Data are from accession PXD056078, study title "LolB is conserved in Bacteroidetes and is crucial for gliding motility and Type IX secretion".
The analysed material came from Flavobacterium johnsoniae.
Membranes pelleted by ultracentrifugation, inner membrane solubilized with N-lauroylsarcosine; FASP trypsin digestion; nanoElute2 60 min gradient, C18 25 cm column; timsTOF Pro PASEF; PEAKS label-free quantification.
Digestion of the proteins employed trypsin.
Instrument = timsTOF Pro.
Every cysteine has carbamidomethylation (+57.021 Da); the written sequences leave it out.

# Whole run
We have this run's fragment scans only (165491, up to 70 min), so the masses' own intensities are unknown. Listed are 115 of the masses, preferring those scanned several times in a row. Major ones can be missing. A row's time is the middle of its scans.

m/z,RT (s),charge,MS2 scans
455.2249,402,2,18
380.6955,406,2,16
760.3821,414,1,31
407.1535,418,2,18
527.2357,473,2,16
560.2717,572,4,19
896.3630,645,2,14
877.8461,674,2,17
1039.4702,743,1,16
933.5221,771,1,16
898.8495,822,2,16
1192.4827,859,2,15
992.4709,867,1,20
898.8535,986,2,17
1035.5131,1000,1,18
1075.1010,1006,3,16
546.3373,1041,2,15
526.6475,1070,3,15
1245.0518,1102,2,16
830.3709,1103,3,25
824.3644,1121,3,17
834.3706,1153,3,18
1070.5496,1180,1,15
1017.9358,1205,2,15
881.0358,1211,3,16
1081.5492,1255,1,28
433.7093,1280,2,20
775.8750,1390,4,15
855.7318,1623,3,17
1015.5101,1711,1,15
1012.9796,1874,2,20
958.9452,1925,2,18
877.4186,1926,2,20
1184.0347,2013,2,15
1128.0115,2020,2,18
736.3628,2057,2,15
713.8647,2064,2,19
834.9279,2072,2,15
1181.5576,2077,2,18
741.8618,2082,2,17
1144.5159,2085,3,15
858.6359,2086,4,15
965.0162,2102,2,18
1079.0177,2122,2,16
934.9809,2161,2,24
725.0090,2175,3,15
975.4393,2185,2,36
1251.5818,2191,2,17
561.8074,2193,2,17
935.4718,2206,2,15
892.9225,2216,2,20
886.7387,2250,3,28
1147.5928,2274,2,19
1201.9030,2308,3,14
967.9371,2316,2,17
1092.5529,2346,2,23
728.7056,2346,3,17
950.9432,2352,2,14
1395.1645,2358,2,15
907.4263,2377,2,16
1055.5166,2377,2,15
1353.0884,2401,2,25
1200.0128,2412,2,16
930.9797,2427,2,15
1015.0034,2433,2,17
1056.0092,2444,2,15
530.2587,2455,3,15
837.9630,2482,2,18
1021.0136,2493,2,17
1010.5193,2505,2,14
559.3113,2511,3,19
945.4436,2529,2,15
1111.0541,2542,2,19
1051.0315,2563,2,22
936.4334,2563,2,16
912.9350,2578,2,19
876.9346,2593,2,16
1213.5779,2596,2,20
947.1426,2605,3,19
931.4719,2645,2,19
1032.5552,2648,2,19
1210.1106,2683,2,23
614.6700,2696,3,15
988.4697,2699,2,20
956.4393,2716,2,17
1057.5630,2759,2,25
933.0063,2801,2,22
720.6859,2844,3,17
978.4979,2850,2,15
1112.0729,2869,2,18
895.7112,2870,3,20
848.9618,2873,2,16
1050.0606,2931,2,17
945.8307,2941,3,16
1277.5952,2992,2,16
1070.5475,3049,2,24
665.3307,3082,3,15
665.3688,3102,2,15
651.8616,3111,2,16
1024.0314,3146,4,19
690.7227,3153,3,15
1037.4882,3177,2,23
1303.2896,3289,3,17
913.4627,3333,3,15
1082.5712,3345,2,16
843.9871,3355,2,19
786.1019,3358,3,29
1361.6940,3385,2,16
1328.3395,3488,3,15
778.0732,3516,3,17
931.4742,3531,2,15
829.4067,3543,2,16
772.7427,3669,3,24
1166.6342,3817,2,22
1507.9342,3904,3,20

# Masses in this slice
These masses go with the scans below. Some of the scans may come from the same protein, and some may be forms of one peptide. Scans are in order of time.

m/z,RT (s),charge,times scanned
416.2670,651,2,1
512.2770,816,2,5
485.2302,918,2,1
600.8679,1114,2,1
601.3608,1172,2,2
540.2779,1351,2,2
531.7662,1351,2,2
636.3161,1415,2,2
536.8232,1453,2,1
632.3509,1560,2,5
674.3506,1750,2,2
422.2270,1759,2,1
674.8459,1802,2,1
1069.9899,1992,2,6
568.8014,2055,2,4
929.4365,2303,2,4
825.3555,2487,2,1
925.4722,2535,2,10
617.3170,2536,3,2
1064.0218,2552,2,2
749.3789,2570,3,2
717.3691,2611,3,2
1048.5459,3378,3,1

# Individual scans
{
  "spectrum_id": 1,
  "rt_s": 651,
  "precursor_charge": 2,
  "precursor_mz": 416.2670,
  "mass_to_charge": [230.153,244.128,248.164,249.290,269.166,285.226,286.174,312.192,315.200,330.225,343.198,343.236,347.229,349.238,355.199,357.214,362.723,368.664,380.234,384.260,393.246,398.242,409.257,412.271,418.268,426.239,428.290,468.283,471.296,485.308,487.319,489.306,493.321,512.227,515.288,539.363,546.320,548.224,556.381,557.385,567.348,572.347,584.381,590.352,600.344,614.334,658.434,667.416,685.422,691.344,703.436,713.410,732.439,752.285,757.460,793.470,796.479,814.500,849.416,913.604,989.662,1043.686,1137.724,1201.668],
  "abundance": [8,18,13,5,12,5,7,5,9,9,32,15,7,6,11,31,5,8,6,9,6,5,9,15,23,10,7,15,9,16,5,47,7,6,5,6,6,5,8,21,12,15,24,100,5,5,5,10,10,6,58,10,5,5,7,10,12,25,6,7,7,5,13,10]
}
Matched peaks:
ion	m/z
y2 +TK	248.164
y3 +V	347.229
y4 +A	418.268
y5 +A	489.306
y6 +T	590.352
y7 +L	703.436
b3 +KLT	343.236
b5 +AA	485.308
b6 +V	584.381
b7 +T	685.422
y2-H2O	230.153
y5-H2O	471.296
y6-H2O	572.347
b5-NH3	468.283
b6-NH3	567.348
b7-H2O	667.416
a6	556.381
internal TAA	244.128
internal TAAV	343.198
internal LTAA	357.214
First choice: KLTAAVTK (secure, 99%)
From: SusC-like TonB-dependent receptor (Fjoh_4671, A5FAV4)

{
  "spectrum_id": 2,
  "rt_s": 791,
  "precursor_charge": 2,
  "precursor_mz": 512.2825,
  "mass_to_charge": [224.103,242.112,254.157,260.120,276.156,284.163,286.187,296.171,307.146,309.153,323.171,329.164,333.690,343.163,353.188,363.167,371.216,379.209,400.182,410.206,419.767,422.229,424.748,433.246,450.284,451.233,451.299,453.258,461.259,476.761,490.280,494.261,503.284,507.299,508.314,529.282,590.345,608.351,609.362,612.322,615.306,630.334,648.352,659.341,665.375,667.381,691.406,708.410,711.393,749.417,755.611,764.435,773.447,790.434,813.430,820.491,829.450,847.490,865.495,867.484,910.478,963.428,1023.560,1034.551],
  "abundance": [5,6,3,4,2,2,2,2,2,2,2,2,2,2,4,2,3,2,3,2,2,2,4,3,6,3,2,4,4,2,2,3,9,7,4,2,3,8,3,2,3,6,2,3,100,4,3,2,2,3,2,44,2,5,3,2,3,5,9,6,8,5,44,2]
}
Matched peaks:
ion	m/z
y3 +FKR	450.284
y4 +G	507.299
y5 +T	608.351
y6 +G	665.375
y7 +V	764.435
y8 +T	865.495
y8 2+	433.246
b3 +GTT	260.120
y2-NH3	286.187
y4-NH3	490.280
y5-H2O	590.345
y5-NH3 2+	296.171
y6-NH3	648.352
y8-H2O	847.490
b3-H2O	242.112
p-H2O 2+	503.284
p	1023.560
internal GTGF	363.167
First choice: GTTVGTGFKR (secure, 99%)
From: SusC-like TonB-dependent receptor (Fjoh_4671, A5FAV4)

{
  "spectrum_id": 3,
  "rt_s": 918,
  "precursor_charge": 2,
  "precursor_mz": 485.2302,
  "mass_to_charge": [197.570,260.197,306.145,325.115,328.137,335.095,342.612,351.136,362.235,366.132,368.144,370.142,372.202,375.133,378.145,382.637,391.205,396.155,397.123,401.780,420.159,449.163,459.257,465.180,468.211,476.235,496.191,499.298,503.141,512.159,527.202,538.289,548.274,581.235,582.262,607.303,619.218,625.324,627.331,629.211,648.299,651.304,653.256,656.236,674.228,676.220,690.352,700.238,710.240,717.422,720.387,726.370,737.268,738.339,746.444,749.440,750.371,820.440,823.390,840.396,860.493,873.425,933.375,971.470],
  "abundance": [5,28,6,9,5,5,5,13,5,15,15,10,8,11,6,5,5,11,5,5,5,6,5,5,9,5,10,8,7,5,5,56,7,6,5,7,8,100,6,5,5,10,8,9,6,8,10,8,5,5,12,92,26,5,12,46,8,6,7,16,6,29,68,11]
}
Matched peaks:
ion	m/z
y2 +LK	260.197
y4 +YD	538.289
y5 +S	625.324
y6 +T	726.370
y5-H2O	607.303
y7-NH3	823.390
internal SYD	366.132
First choice: ENTSYDLK (secure, 99%)
From: SusC-like TonB-dependent receptor (Fjoh_4671, A5FAV4)

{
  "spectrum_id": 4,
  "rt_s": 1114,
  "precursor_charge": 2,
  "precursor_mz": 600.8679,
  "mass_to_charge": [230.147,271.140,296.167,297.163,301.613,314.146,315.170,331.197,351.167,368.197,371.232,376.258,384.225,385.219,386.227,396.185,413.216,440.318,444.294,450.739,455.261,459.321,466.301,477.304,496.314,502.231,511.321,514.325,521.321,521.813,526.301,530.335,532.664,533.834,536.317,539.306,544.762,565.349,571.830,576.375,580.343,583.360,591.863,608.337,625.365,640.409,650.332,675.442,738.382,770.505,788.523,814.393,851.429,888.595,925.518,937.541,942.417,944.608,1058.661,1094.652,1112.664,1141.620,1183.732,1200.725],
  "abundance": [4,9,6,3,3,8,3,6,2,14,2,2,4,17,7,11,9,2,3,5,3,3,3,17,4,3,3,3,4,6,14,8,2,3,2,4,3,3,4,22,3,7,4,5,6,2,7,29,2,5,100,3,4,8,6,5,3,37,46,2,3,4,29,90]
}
Matched peaks:
ion	m/z
y3 +TKK	376.258
y4 +T	477.304
y5 +V	576.375
y6 +V	675.442
y7 +I	788.523
y8 2+ +V	444.294
y9 +G	944.608
y10 +N	1058.661
y11 2+ +A	565.349
b4	314.146
b5 +V	413.216
b6 +I	526.301
b7 +V	625.365
y7-H2O	770.505
y10-NH3 2+	521.321
y11-NH3	1112.664
b5-NH3	396.185
b7-NH3	608.337
a5	385.219
p-H2O 2+	591.863
internal NGV	271.140
internal TTK	331.197
internal NGVI	384.225
First choice: AANGVIVVTTKK (secure, 99%)
From: SusC-like TonB-dependent receptor (Fjoh_4671, A5FAV4)

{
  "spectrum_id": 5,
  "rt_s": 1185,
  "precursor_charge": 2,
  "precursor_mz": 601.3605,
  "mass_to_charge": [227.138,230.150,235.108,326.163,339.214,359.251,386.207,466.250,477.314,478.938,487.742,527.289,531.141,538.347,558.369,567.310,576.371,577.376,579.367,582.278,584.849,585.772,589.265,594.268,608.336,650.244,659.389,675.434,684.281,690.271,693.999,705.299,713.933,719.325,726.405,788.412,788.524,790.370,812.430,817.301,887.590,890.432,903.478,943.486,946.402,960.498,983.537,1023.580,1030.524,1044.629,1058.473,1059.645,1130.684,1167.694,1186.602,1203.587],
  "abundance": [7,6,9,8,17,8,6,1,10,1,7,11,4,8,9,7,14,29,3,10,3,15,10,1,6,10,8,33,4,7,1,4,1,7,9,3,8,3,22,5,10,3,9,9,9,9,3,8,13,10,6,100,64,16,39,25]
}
Relative to scan 4, this peptide measures about 0.99 Da heavier. Recurring here: that scan's y5, y6 and y7. Moved by the same mass: scan 4's b6 to 527.289, y10 to 1059.645.
Matched peaks:
ion	m/z
y5	576.371
y6 +V	675.434
y7 +I	788.524
y8 +V	887.590
y10 +N(+0.98)G	1059.645
y11 +A	1130.684
b6	527.289
y5-H2O	558.369
b7-H2O	608.336
First choice: AAN(+0.98)GVIVVTTKK (secure, 98%)
From: SusC-like TonB-dependent receptor (Fjoh_4671, A5FAV4)

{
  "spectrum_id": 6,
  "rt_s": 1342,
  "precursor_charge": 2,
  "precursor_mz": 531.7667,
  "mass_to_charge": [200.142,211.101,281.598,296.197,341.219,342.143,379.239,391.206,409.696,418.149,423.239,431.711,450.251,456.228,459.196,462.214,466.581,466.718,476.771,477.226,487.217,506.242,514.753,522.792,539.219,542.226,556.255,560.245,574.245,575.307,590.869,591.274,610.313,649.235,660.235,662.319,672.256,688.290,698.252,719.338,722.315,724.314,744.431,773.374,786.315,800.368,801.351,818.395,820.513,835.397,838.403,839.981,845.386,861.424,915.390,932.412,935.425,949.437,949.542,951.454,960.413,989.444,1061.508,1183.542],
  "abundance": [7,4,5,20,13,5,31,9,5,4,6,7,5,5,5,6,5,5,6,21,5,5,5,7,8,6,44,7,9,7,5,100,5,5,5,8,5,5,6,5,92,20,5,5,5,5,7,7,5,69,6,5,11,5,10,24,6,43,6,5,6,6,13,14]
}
Matched peaks:
ion	m/z
y4	477.226
y5 +N	591.274
y6 +M	722.315
y7 +L	835.397
y8 +N	949.437
b3 +LNL	341.219
y5-NH3	574.245
y8-NH3	932.412
a2	200.142
First choice: LNLMNSNEK (secure, 99%)
From: SusC-like TonB-dependent receptor (Fjoh_4671, A5FAV4)

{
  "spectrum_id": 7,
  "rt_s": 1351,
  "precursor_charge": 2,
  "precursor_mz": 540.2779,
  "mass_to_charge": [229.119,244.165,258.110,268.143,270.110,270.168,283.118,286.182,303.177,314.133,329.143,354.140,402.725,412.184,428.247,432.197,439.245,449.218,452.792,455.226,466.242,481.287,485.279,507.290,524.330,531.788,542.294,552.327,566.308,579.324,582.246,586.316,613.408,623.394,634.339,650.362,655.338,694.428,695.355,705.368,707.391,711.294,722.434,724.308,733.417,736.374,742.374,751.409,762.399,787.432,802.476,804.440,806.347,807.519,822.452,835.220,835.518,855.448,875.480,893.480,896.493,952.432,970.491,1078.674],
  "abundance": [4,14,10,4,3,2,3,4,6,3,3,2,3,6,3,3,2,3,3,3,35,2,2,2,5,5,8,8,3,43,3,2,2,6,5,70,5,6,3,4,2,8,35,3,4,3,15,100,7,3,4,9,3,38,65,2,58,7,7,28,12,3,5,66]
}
Matched peaks:
ion	m/z
y3 +GAR	303.177
y4 +Y	466.242
y5 +I	579.324
y6 +A	650.362
y7 +T	751.409
y8 +A	822.452
y9 +A	893.480
b3 +DAA	258.110
b4 +A	329.143
y4-NH3	449.218
y8-H2O	804.440
y8-H2O 2+	402.725
y9-H2O	875.480
b5-H2O	412.184
First choice: DAAATAIYGAR (secure, 99%)
From: SusC-like TonB-dependent receptor (Fjoh_4671, A5FAV4)
Probable second peptide in the scan: IRPNAVALPK [z=2] - y2 244.165, b4 481.287, b5 552.327, b7 722.434, b8 835.518

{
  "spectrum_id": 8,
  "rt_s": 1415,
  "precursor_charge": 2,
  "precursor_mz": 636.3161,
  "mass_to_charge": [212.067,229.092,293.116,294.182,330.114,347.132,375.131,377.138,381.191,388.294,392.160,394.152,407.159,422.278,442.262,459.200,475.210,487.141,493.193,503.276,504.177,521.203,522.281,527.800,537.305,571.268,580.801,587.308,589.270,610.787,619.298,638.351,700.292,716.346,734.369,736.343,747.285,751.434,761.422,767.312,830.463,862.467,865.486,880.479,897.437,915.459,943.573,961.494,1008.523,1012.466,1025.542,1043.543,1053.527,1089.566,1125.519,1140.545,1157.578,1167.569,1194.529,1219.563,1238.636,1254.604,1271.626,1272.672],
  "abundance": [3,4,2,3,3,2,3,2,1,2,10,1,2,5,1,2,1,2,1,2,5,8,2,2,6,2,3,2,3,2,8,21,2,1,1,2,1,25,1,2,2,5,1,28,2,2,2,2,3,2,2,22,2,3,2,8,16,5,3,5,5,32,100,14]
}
Matched peaks:
ion	m/z
y2 +FK	294.182
y3 +K	422.278
y4 +D	537.305
y5 +T	638.351
y6 +I	751.434
y7 +E	880.479
y8 +Y	1043.543
y8 2+	522.281
y9 +N	1157.578
b2 +NN	229.092
b3 +Y	392.160
b4 +E	521.203
b9	1125.519
y7-H2O	862.467
y8-H2O	1025.542
y9-NH3	1140.545
b2-NH3	212.067
b3-NH3	375.131
b4-NH3	504.177
p	1271.626
internal YE	293.116
internal NYE	407.159
First choice: NNYEITDKFK (secure, 99%)
From: SusC-like TonB-dependent receptor (Fjoh_4671, A5FAV4)

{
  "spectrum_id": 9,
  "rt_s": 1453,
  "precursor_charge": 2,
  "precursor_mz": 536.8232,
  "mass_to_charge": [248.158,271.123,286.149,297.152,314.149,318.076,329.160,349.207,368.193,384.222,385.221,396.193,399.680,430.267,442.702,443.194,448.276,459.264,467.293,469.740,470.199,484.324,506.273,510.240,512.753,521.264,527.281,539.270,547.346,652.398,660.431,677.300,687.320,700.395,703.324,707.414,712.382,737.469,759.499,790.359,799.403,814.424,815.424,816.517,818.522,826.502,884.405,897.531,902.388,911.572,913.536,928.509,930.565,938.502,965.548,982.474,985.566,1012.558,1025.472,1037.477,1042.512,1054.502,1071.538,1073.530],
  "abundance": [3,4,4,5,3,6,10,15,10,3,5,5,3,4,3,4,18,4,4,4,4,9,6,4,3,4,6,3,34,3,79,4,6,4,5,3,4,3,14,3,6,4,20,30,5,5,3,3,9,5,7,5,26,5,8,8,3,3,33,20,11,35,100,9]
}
Compared with scan 4, this peptide measures about 128.09 Da lighter. Recurring here: scan 4's b4. Shifted by that mass: scan 4's y4 to 349.207 (y3 here), y5 to 448.276 (y4 here), y6 to 547.346 (y5 here), y7 to 660.431 (y6 here), y9 to 816.517 (y8 here).
Matched peaks:
ion	m/z
y2 +TK	248.158
y3 +T	349.207
y4 +V	448.276
y5 +V	547.346
y6 +I	660.431
y7 +V	759.499
y8 +G	816.517
y9 +N	930.565
b4	314.149
y4-H2O	430.267
y9-NH3	913.536
b5-NH3	396.193
b8-NH3	707.414
a4	286.149
internal NGVI	384.222
First choice: AANGVIVVTTK (secure, 99%)
From: SusC-like TonB-dependent receptor (Fjoh_4671, A5FAV4)

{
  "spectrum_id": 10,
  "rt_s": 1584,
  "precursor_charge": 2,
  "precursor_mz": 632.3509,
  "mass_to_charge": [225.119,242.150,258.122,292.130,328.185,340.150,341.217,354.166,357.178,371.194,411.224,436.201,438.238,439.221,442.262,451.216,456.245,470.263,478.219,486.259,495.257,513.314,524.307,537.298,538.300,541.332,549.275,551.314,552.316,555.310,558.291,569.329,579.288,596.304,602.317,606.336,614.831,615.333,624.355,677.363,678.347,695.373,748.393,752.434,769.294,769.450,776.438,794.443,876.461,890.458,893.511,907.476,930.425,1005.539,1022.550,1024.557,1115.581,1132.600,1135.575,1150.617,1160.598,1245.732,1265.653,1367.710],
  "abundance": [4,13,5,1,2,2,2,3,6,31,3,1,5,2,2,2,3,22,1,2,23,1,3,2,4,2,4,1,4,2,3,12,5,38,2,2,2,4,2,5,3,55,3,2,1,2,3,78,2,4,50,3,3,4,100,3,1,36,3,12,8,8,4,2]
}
Matched peaks:
ion	m/z
y3 +YQK	438.238
y4 +G	495.257
y5 +T	596.304
y6 +V	695.373
y7 +V	794.443
y8 +V	893.511
y9 +E	1022.550
y10 +Q	1150.617
b2 +LQ	242.150
b3 +E	371.194
b4 +V	470.263
b5 +V	569.329
b7 +VT	769.450
y6-H2O	677.363
y6-NH3	678.347
y7-H2O	776.438
y9-NH3	1005.539
y10-H2O	1132.600
b3-NH3	354.166
b5-H2O	551.314
a5	541.332
internal YQ	292.130
internal EVV	328.185
internal QEV	357.178
internal QEVV	456.245
First choice: LQEVVVTGYQK (secure, 99%)
From: SusC-like TonB-dependent receptor (Fjoh_4671, A5FAV4)

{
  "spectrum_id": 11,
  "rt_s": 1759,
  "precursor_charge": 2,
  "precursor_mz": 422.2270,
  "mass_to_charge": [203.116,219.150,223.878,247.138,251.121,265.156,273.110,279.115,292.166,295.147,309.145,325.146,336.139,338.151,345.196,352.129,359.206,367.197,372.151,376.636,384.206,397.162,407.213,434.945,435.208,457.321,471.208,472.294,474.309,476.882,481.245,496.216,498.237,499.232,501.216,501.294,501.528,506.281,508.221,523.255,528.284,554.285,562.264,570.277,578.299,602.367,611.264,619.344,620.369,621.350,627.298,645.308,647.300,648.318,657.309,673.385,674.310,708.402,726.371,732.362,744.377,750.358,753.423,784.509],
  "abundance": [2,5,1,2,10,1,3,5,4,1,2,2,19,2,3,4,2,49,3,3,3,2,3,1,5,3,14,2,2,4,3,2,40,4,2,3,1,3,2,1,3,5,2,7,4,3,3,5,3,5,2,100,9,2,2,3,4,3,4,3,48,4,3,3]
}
Matched peaks:
ion	m/z
y3 +GYK	367.197
y4 +M	498.237
y5 +F	645.308
y6 +V	744.377
y2-H2O	292.166
internal FM-CO	251.121
internal FM	279.115
internal FMG	336.139
internal VFMG	435.208
First choice: VVFMGYK (secure, 99%)
From: SusC-like TonB-dependent receptor (Fjoh_4671, A5FAV4)

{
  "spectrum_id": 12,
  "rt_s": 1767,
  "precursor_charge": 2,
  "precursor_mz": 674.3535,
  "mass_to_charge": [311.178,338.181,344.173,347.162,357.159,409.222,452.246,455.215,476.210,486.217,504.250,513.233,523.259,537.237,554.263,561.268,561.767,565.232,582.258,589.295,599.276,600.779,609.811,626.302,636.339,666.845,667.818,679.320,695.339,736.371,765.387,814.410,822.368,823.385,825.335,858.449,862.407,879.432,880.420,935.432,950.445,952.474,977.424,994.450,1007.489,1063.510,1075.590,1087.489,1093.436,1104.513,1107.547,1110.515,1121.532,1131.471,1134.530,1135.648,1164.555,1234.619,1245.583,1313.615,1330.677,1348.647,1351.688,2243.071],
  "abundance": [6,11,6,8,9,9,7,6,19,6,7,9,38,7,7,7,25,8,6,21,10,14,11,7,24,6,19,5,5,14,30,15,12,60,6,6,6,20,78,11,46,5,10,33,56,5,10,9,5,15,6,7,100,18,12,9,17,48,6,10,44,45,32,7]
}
Matched peaks:
ion	m/z
y2 +YR	338.181
y3 +A	409.222
y4 +N	523.259
y5 +L	636.339
y6 +E	765.387
y7 +N	879.432
y9 +GA	1007.489
y9 2+	504.250
y10 +N	1121.532
y10 2+	561.268
y11 +L	1234.619
y7-NH3	862.407
y10-NH3	1104.513
b5-NH3	452.246
b7-NH3	695.339
First choice: ILNGANELNAYR (secure, 99%)
From: SusC-like TonB-dependent receptor (Fjoh_4671, A5FAV4)

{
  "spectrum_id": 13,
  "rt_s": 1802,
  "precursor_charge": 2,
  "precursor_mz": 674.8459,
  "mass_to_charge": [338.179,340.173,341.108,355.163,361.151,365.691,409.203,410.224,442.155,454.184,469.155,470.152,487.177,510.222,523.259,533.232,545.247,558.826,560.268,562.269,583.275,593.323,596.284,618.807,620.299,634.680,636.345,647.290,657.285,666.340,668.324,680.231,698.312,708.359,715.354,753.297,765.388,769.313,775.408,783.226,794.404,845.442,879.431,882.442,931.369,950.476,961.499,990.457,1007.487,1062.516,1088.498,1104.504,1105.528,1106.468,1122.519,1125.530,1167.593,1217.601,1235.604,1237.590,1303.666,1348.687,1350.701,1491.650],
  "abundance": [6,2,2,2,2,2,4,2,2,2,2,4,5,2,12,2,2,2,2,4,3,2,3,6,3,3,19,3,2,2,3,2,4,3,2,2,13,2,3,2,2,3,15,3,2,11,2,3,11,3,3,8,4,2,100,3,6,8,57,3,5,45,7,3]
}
Compared with scan 12, the neutral mass is about 0.98 Da heavier. The peaks in common include scan 12's y2, y4, y5, y6, y7 and y9. Shifted by that mass: scan 12's y10 to 1122.519, y11 to 1235.604.
Matched peaks:
ion	m/z
y2 +YR	338.179
y4 +NA	523.259
y5 +L	636.345
y6 +E	765.388
y7 +N	879.431
y8 +A	950.476
y9 +G	1007.487
y10 +N(+0.98)	1122.519
y11 +L	1235.604
y9-NH3	990.457
y10-H2O	1104.504
y11-H2O	1217.601
p-NH3 2+	666.340
p	1348.687
First choice: ILN(+0.98)GANELNAYR (secure, 99%)
From: SusC-like TonB-dependent receptor (Fjoh_4671, A5FAV4)

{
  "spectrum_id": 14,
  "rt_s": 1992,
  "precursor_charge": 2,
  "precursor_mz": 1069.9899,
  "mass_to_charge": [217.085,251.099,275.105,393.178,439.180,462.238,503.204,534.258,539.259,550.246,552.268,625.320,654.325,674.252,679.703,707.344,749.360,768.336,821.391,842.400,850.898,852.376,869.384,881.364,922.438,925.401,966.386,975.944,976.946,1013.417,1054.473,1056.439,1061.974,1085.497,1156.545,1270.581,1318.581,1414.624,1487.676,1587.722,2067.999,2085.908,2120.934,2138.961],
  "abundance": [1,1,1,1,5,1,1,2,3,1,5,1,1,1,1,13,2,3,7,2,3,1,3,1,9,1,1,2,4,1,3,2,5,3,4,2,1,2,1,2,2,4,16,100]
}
Matched peaks:
ion	m/z
y4	539.259
y6 +PA	707.344
y7 +N	821.391
y8 +T	922.438
y9 +Y	1085.497
y10 +A	1156.545
y11 +N	1270.581
y14 +TDT	1587.722
y15 2+ +L	850.898
y17 2+ +SY	975.944
b4	439.180
b5 +L	552.268
b7 +TD	768.336
b8 +T	869.384
b10 +NA	1054.473
b12 +YT	1318.581
y15-NH3 2+	842.400
b5-H2O	534.258
b13-H2O	1414.624
p	2138.961
First choice: TSSYLTDTNAYTNPANYSR (secure, 99%)
From: SusC-like TonB-dependent receptor (Fjoh_4671, A5FAV4)

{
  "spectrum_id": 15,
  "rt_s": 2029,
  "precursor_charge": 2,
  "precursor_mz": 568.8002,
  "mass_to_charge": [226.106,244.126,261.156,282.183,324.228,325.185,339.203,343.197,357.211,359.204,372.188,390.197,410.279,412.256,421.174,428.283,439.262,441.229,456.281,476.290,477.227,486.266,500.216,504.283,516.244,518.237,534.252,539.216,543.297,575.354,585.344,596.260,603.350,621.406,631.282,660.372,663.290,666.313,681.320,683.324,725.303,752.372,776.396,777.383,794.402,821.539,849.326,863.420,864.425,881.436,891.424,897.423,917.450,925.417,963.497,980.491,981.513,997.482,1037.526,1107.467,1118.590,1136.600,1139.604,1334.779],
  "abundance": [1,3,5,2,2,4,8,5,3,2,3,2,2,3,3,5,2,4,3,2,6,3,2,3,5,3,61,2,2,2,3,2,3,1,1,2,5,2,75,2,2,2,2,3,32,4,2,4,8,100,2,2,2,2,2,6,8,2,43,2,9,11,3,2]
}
Matched peaks:
ion	m/z
y2 +NK	261.156
y3 +E	390.197
y4 +S	477.227
y5 +G	534.252
y6 +F	681.320
y7 +L	794.402
y8 +S	881.436
y10 +GV	1037.526
b4	343.197
b5 +L	456.281
b6 +F	603.350
b7 +G	660.372
y2-NH3	244.126
y3-H2O	372.188
y5-H2O	516.244
y7-H2O	776.396
y7-NH3	777.383
y8-H2O	863.420
b4-H2O	325.185
b6-H2O	585.344
a6	575.354
p	1136.600
internal GVSL	357.211
internal FGSE	421.174
First choice: VGVSLFGSENK (secure, 99%)
From: SusC-like TonB-dependent receptor (Fjoh_4671, A5FAV4)

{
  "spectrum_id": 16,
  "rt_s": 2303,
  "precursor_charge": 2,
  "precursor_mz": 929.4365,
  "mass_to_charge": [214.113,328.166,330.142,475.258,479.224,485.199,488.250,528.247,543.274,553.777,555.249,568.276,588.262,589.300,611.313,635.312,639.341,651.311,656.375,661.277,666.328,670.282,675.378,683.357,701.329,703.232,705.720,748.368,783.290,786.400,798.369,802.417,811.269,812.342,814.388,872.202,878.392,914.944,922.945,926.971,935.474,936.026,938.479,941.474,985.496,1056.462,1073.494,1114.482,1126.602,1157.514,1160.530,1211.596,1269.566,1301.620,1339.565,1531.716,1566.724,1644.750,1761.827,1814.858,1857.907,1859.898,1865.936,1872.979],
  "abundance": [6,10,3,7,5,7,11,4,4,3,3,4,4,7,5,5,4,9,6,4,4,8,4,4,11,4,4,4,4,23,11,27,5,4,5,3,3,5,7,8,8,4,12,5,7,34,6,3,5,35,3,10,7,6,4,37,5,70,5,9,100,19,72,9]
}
Matched peaks:
ion	m/z
y7	812.342
y9 +PF	1056.462
y10 +T	1157.514
y14	1644.750
b3 +NVN	328.166
b7	802.417
b6-H2O	683.357
internal PYLT	475.258
internal NPYL	488.250
First choice: NVNPYLTPFNEDGSYK (probable, 90%)
From: SusC-like TonB-dependent receptor (Fjoh_4671, A5FAV4)

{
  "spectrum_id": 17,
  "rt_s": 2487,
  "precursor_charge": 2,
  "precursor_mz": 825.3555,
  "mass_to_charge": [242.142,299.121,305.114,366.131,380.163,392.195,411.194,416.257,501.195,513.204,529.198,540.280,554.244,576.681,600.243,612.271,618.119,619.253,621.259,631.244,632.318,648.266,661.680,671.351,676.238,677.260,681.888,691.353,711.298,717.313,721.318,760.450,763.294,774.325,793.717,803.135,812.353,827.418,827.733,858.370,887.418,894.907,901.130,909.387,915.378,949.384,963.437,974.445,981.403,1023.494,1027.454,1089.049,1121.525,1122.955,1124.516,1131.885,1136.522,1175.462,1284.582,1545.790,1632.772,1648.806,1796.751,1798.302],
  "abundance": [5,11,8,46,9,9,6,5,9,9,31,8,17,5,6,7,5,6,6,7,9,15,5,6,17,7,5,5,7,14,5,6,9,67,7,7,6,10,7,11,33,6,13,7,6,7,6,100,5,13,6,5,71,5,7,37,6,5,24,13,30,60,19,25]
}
Matched peaks:
ion	m/z
y4	554.244
y5 +Y	717.313
y6 +G	774.325
y7 +L	887.418
y8 +S	974.445
y9 +F	1121.525
y10 +Y	1284.582
b3 +SDY	366.131
b4 +Y	529.198
b6 +FS	763.294
b7-H2O	858.370
b8-H2O	915.378
First choice: SDYYFSLGYYDEK (secure, 99%)
From: SusC-like TonB-dependent receptor (Fjoh_4671, A5FAV4)

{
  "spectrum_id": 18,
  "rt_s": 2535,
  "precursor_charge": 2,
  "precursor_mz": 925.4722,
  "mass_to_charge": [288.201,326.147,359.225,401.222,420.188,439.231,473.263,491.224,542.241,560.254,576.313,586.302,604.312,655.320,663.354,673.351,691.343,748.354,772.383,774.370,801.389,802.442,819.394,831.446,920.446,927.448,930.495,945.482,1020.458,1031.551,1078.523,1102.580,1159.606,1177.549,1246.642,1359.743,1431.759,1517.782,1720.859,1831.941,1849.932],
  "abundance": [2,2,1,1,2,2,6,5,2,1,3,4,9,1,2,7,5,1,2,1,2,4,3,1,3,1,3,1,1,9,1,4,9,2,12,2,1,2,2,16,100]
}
Matched peaks:
ion	m/z
y2 +LR	288.201
y7	802.442
y8 +Q	930.495
y9 +T	1031.551
y10 +A	1102.580
y11 +G	1159.606
y12 +S	1246.642
y13 +L	1359.743
y15 +SA	1517.782
b5	420.188
b6 +A	491.224
b7 +L	604.312
b8 +S	691.343
b9 +G	748.354
b10 +A	819.394
b11 +T	920.446
b13 +QE	1177.549
b7-H2O	586.302
b10-H2O	801.389
a7	576.313
p	1849.932
First choice: AGGFSALSGATQESINALR (secure, 99%)
From: SusC-like TonB-dependent receptor (Fjoh_4671, A5FAV4)

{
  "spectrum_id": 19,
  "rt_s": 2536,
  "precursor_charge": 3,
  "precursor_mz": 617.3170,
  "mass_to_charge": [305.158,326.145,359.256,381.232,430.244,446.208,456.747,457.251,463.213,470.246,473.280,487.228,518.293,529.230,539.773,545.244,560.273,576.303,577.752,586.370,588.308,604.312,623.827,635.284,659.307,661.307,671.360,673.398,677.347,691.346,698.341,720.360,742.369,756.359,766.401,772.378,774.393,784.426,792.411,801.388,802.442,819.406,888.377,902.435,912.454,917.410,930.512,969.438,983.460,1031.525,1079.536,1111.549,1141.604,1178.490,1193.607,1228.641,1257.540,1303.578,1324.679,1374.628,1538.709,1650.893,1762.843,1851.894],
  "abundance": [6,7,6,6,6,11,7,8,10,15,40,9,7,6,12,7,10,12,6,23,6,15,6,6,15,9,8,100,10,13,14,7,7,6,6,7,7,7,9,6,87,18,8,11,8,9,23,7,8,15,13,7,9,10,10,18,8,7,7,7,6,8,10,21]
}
The same neutral mass as scan 18, in a different charge state and at about the same time. Shared peaks include scan 18's b7, b8, b10, y7 and y8.
Matched peaks:
ion	m/z
y4	473.280
y5 +I	586.370
y6 +S	673.398
y7 +E	802.442
y8 +Q	930.512
y12 2+	623.827
b7	604.312
b8 +S	691.346
b10 +GA	819.406
y7-H2O	784.426
y8-H2O 2+	456.747
y8-NH3 2+	457.251
y11-H2O	1141.604
y12-H2O	1228.641
y13-H2O 2+	671.360
b10-H2O	801.388
b11-H2O	902.435
First choice: AGGFSALSGATQESINALR (probable, 90%)
From: SusC-like TonB-dependent receptor (Fjoh_4671, A5FAV4)

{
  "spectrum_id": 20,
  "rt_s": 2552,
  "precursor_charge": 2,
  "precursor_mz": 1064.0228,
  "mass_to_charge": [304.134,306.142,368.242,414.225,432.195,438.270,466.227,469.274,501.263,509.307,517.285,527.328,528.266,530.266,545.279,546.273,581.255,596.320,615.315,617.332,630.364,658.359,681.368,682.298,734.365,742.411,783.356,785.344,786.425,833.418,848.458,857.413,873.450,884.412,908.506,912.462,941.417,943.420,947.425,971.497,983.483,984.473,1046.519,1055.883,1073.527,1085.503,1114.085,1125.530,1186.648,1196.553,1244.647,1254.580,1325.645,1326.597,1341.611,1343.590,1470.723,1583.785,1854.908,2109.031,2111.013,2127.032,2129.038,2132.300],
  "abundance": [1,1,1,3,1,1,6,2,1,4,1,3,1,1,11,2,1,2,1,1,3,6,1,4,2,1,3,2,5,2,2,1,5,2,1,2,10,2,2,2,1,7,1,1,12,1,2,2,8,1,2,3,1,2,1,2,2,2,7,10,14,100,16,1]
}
Matched peaks:
ion	m/z
y4	466.227
y5 +D	581.255
y6 +T	682.298
y7 +T	783.356
y8 +T	884.412
y9 +G	941.417
y11 +AI	1125.530
y12 +E	1254.580
y13 +S	1341.611
y18 2+	912.462
b3 +TAM	304.134
b5 +AG	432.195
b6 +I	545.279
b7 +I	658.359
b8 +Q	786.425
b9 +S	873.450
b11 +EA	1073.527
b10-H2O	984.473
a7	630.364
p	2127.032
First choice: TAMAGIIQSEAIGTTTDFDGK (secure, 99%)
From: SusC-like TonB-dependent receptor (Fjoh_4671, A5FAV4)

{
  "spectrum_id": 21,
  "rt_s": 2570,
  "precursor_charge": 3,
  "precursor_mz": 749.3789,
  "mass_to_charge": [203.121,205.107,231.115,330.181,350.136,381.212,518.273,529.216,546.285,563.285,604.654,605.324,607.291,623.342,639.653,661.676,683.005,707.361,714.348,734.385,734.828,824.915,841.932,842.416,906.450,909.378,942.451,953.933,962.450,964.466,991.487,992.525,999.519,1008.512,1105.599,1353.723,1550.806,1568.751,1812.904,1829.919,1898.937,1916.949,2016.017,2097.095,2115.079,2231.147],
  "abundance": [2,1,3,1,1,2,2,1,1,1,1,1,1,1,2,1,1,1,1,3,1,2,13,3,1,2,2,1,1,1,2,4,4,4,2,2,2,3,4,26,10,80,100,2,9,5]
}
Matched peaks:
ion	m/z
y3 +FSK	381.212
y8	992.525
y9 +I	1105.599
y11 +TF	1353.723
y12 2+ +N	734.385
y14 2+ +NT	841.932
y15 +F	1829.919
y16 +S	1916.949
y16 3+	639.653
y17 +V	2016.017
y17 2+	1008.512
y18 +V	2115.079
b2 +MV	231.115
b3 +V	330.181
y13-H2O	1550.806
y15-NH3	1812.904
y15-H2O 2+	906.450
y16-H2O	1898.937
y17-H2O 2+	999.519
y18-H2O	2097.095
b5-H2O	546.285
a2	203.121
First choice: MVVSFNTNTFITQRPEFSK (secure, 99%)
From: SusC-like TonB-dependent receptor (Fjoh_4671, A5FAV4)

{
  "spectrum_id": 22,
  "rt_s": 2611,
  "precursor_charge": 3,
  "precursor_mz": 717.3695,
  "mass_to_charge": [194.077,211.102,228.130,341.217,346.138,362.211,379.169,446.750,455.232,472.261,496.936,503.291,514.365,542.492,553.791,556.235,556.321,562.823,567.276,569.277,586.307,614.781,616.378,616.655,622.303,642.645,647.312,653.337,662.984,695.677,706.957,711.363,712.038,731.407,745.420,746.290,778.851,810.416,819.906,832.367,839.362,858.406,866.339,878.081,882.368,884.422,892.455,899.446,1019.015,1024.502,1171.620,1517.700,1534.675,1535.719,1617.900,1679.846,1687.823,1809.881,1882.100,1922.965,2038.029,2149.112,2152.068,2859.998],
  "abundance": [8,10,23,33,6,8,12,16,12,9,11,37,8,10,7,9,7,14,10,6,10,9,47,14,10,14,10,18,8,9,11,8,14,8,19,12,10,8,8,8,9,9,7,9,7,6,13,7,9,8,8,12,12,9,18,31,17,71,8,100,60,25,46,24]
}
Relative to scan 6, the neutral mass is about 1087.57 Da heavier. Shared peaks include that scan's b3. Moved by the same mass: scan 6's y6 to 1809.881 (y16 here), y7 to 1922.965 (y17 here).
Matched peaks:
ion	m/z
y5	503.291
y6 +L	616.378
y7 +E	745.420
y8 2+ +F	446.750
y10 2+ +VD	553.791
y16	1809.881
y17 +L	1922.965
y18 2+ +N	1019.015
b2 +LN	228.130
b3 +L	341.217
b4 +M	472.261
b5 +N	586.307
b4-NH3	455.232
b5-NH3	569.277
b13-NH3	1517.700
b15-NH3	1687.823
p-H2O 3+	711.363
First choice: LNLMNSNEKVDFELGLASR (secure, 99%)
From: SusC-like TonB-dependent receptor (Fjoh_4671, A5FAV4)

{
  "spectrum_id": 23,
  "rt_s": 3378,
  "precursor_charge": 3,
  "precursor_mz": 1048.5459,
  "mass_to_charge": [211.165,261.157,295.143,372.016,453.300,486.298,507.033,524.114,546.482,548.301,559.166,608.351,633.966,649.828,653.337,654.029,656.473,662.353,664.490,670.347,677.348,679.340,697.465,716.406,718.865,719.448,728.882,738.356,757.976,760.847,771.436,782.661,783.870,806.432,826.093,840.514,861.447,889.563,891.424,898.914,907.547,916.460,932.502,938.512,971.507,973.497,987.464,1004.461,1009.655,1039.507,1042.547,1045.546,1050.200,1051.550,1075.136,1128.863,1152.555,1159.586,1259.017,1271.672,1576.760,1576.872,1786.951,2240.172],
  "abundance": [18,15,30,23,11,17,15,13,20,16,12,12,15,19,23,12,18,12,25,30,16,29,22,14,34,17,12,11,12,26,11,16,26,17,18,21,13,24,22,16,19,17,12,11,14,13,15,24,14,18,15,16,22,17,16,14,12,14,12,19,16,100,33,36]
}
Matched peaks:
ion	m/z
y2 +NK	261.157
y5 +SIS	548.301
y6 +N	662.353
y17	1786.951
y20 2+ +DLS	1051.550
b5	486.298
b9	971.507
b10 +A	1042.547
y9-NH3	987.464
First choice: TITGIIQDEADLSPIPGASIFVENNSISNK (uncertain, 55%); alternatively anything else (uncertain, 45%)
From: SusC-like TonB-dependent receptor (Fjoh_4671, A5FAV4), if the peptide is right

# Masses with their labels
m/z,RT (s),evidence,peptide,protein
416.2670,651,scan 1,KLTAAVTK,SusC-like TonB-dependent receptor (A5FAV4)
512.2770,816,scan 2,GTTVGTGFKR,SusC-like TonB-dependent receptor (A5FAV4)
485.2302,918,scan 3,ENTSYDLK,SusC-like TonB-dependent receptor (A5FAV4)
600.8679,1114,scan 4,AANGVIVVTTKK,SusC-like TonB-dependent receptor (A5FAV4)
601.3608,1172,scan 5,AAN(+0.98)GVIVVTTKK,SusC-like TonB-dependent receptor (A5FAV4)
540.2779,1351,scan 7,DAAATAIYGAR,SusC-like TonB-dependent receptor (A5FAV4)
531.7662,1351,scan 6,LNLMNSNEK,SusC-like TonB-dependent receptor (A5FAV4)
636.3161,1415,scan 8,NNYEITDKFK,SusC-like TonB-dependent receptor (A5FAV4)
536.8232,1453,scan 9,AANGVIVVTTK,SusC-like TonB-dependent receptor (A5FAV4)
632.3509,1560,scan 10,LQEVVVTGYQK,SusC-like TonB-dependent receptor (A5FAV4)
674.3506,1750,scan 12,ILNGANELNAYR,SusC-like TonB-dependent receptor (A5FAV4)
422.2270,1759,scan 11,VVFMGYK,SusC-like TonB-dependent receptor (A5FAV4)
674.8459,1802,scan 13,ILN(+0.98)GANELNAYR,SusC-like TonB-dependent receptor (A5FAV4)
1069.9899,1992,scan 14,TSSYLTDTNAYTNPANYSR,SusC-like TonB-dependent receptor (A5FAV4)
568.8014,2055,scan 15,VGVSLFGSENK,SusC-like TonB-dependent receptor (A5FAV4)
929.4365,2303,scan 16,NVNPYLTPFNEDGSYK,SusC-like TonB-dependent receptor (A5FAV4)
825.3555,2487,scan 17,SDYYFSLGYYDEK,SusC-like TonB-dependent receptor (A5FAV4)
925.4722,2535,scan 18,AGGFSALSGATQESINALR,SusC-like TonB-dependent receptor (A5FAV4)
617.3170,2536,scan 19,AGGFSALSGATQESINALR,SusC-like TonB-dependent receptor (A5FAV4)
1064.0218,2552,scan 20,TAMAGIIQSEAIGTTTDFDGK,SusC-like TonB-dependent receptor (A5FAV4)
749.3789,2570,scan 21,MVVSFNTNTFITQRPEFSK,SusC-like TonB-dependent receptor (A5FAV4)
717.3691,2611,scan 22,LNLMNSNEKVDFELGLASR,SusC-like TonB-dependent receptor (A5FAV4)
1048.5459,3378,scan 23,TITGIIQDEADLSPIPGASIFVENNSISNK (uncertain),"SusC-like TonB-dependent receptor (A5FAV4), if the peptide is right"

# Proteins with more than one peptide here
- Scans 1, 2, 3, 4, 5, 6, 7, 8, 9, 10, 11, 12, 13, 14, 15, 16, 17, 18, 19, 20, 21 and 22: 19 peptides of SusC-like TonB-dependent receptor (Fjoh_4671, A5FAV4). These scans cover residues 53-73, 87-93, 116-126, 131-138, 239-261, 267-304, 319-349, 379-401, 408-463 and 486-493 of its 1111 residues. Scan 23 may belong here too.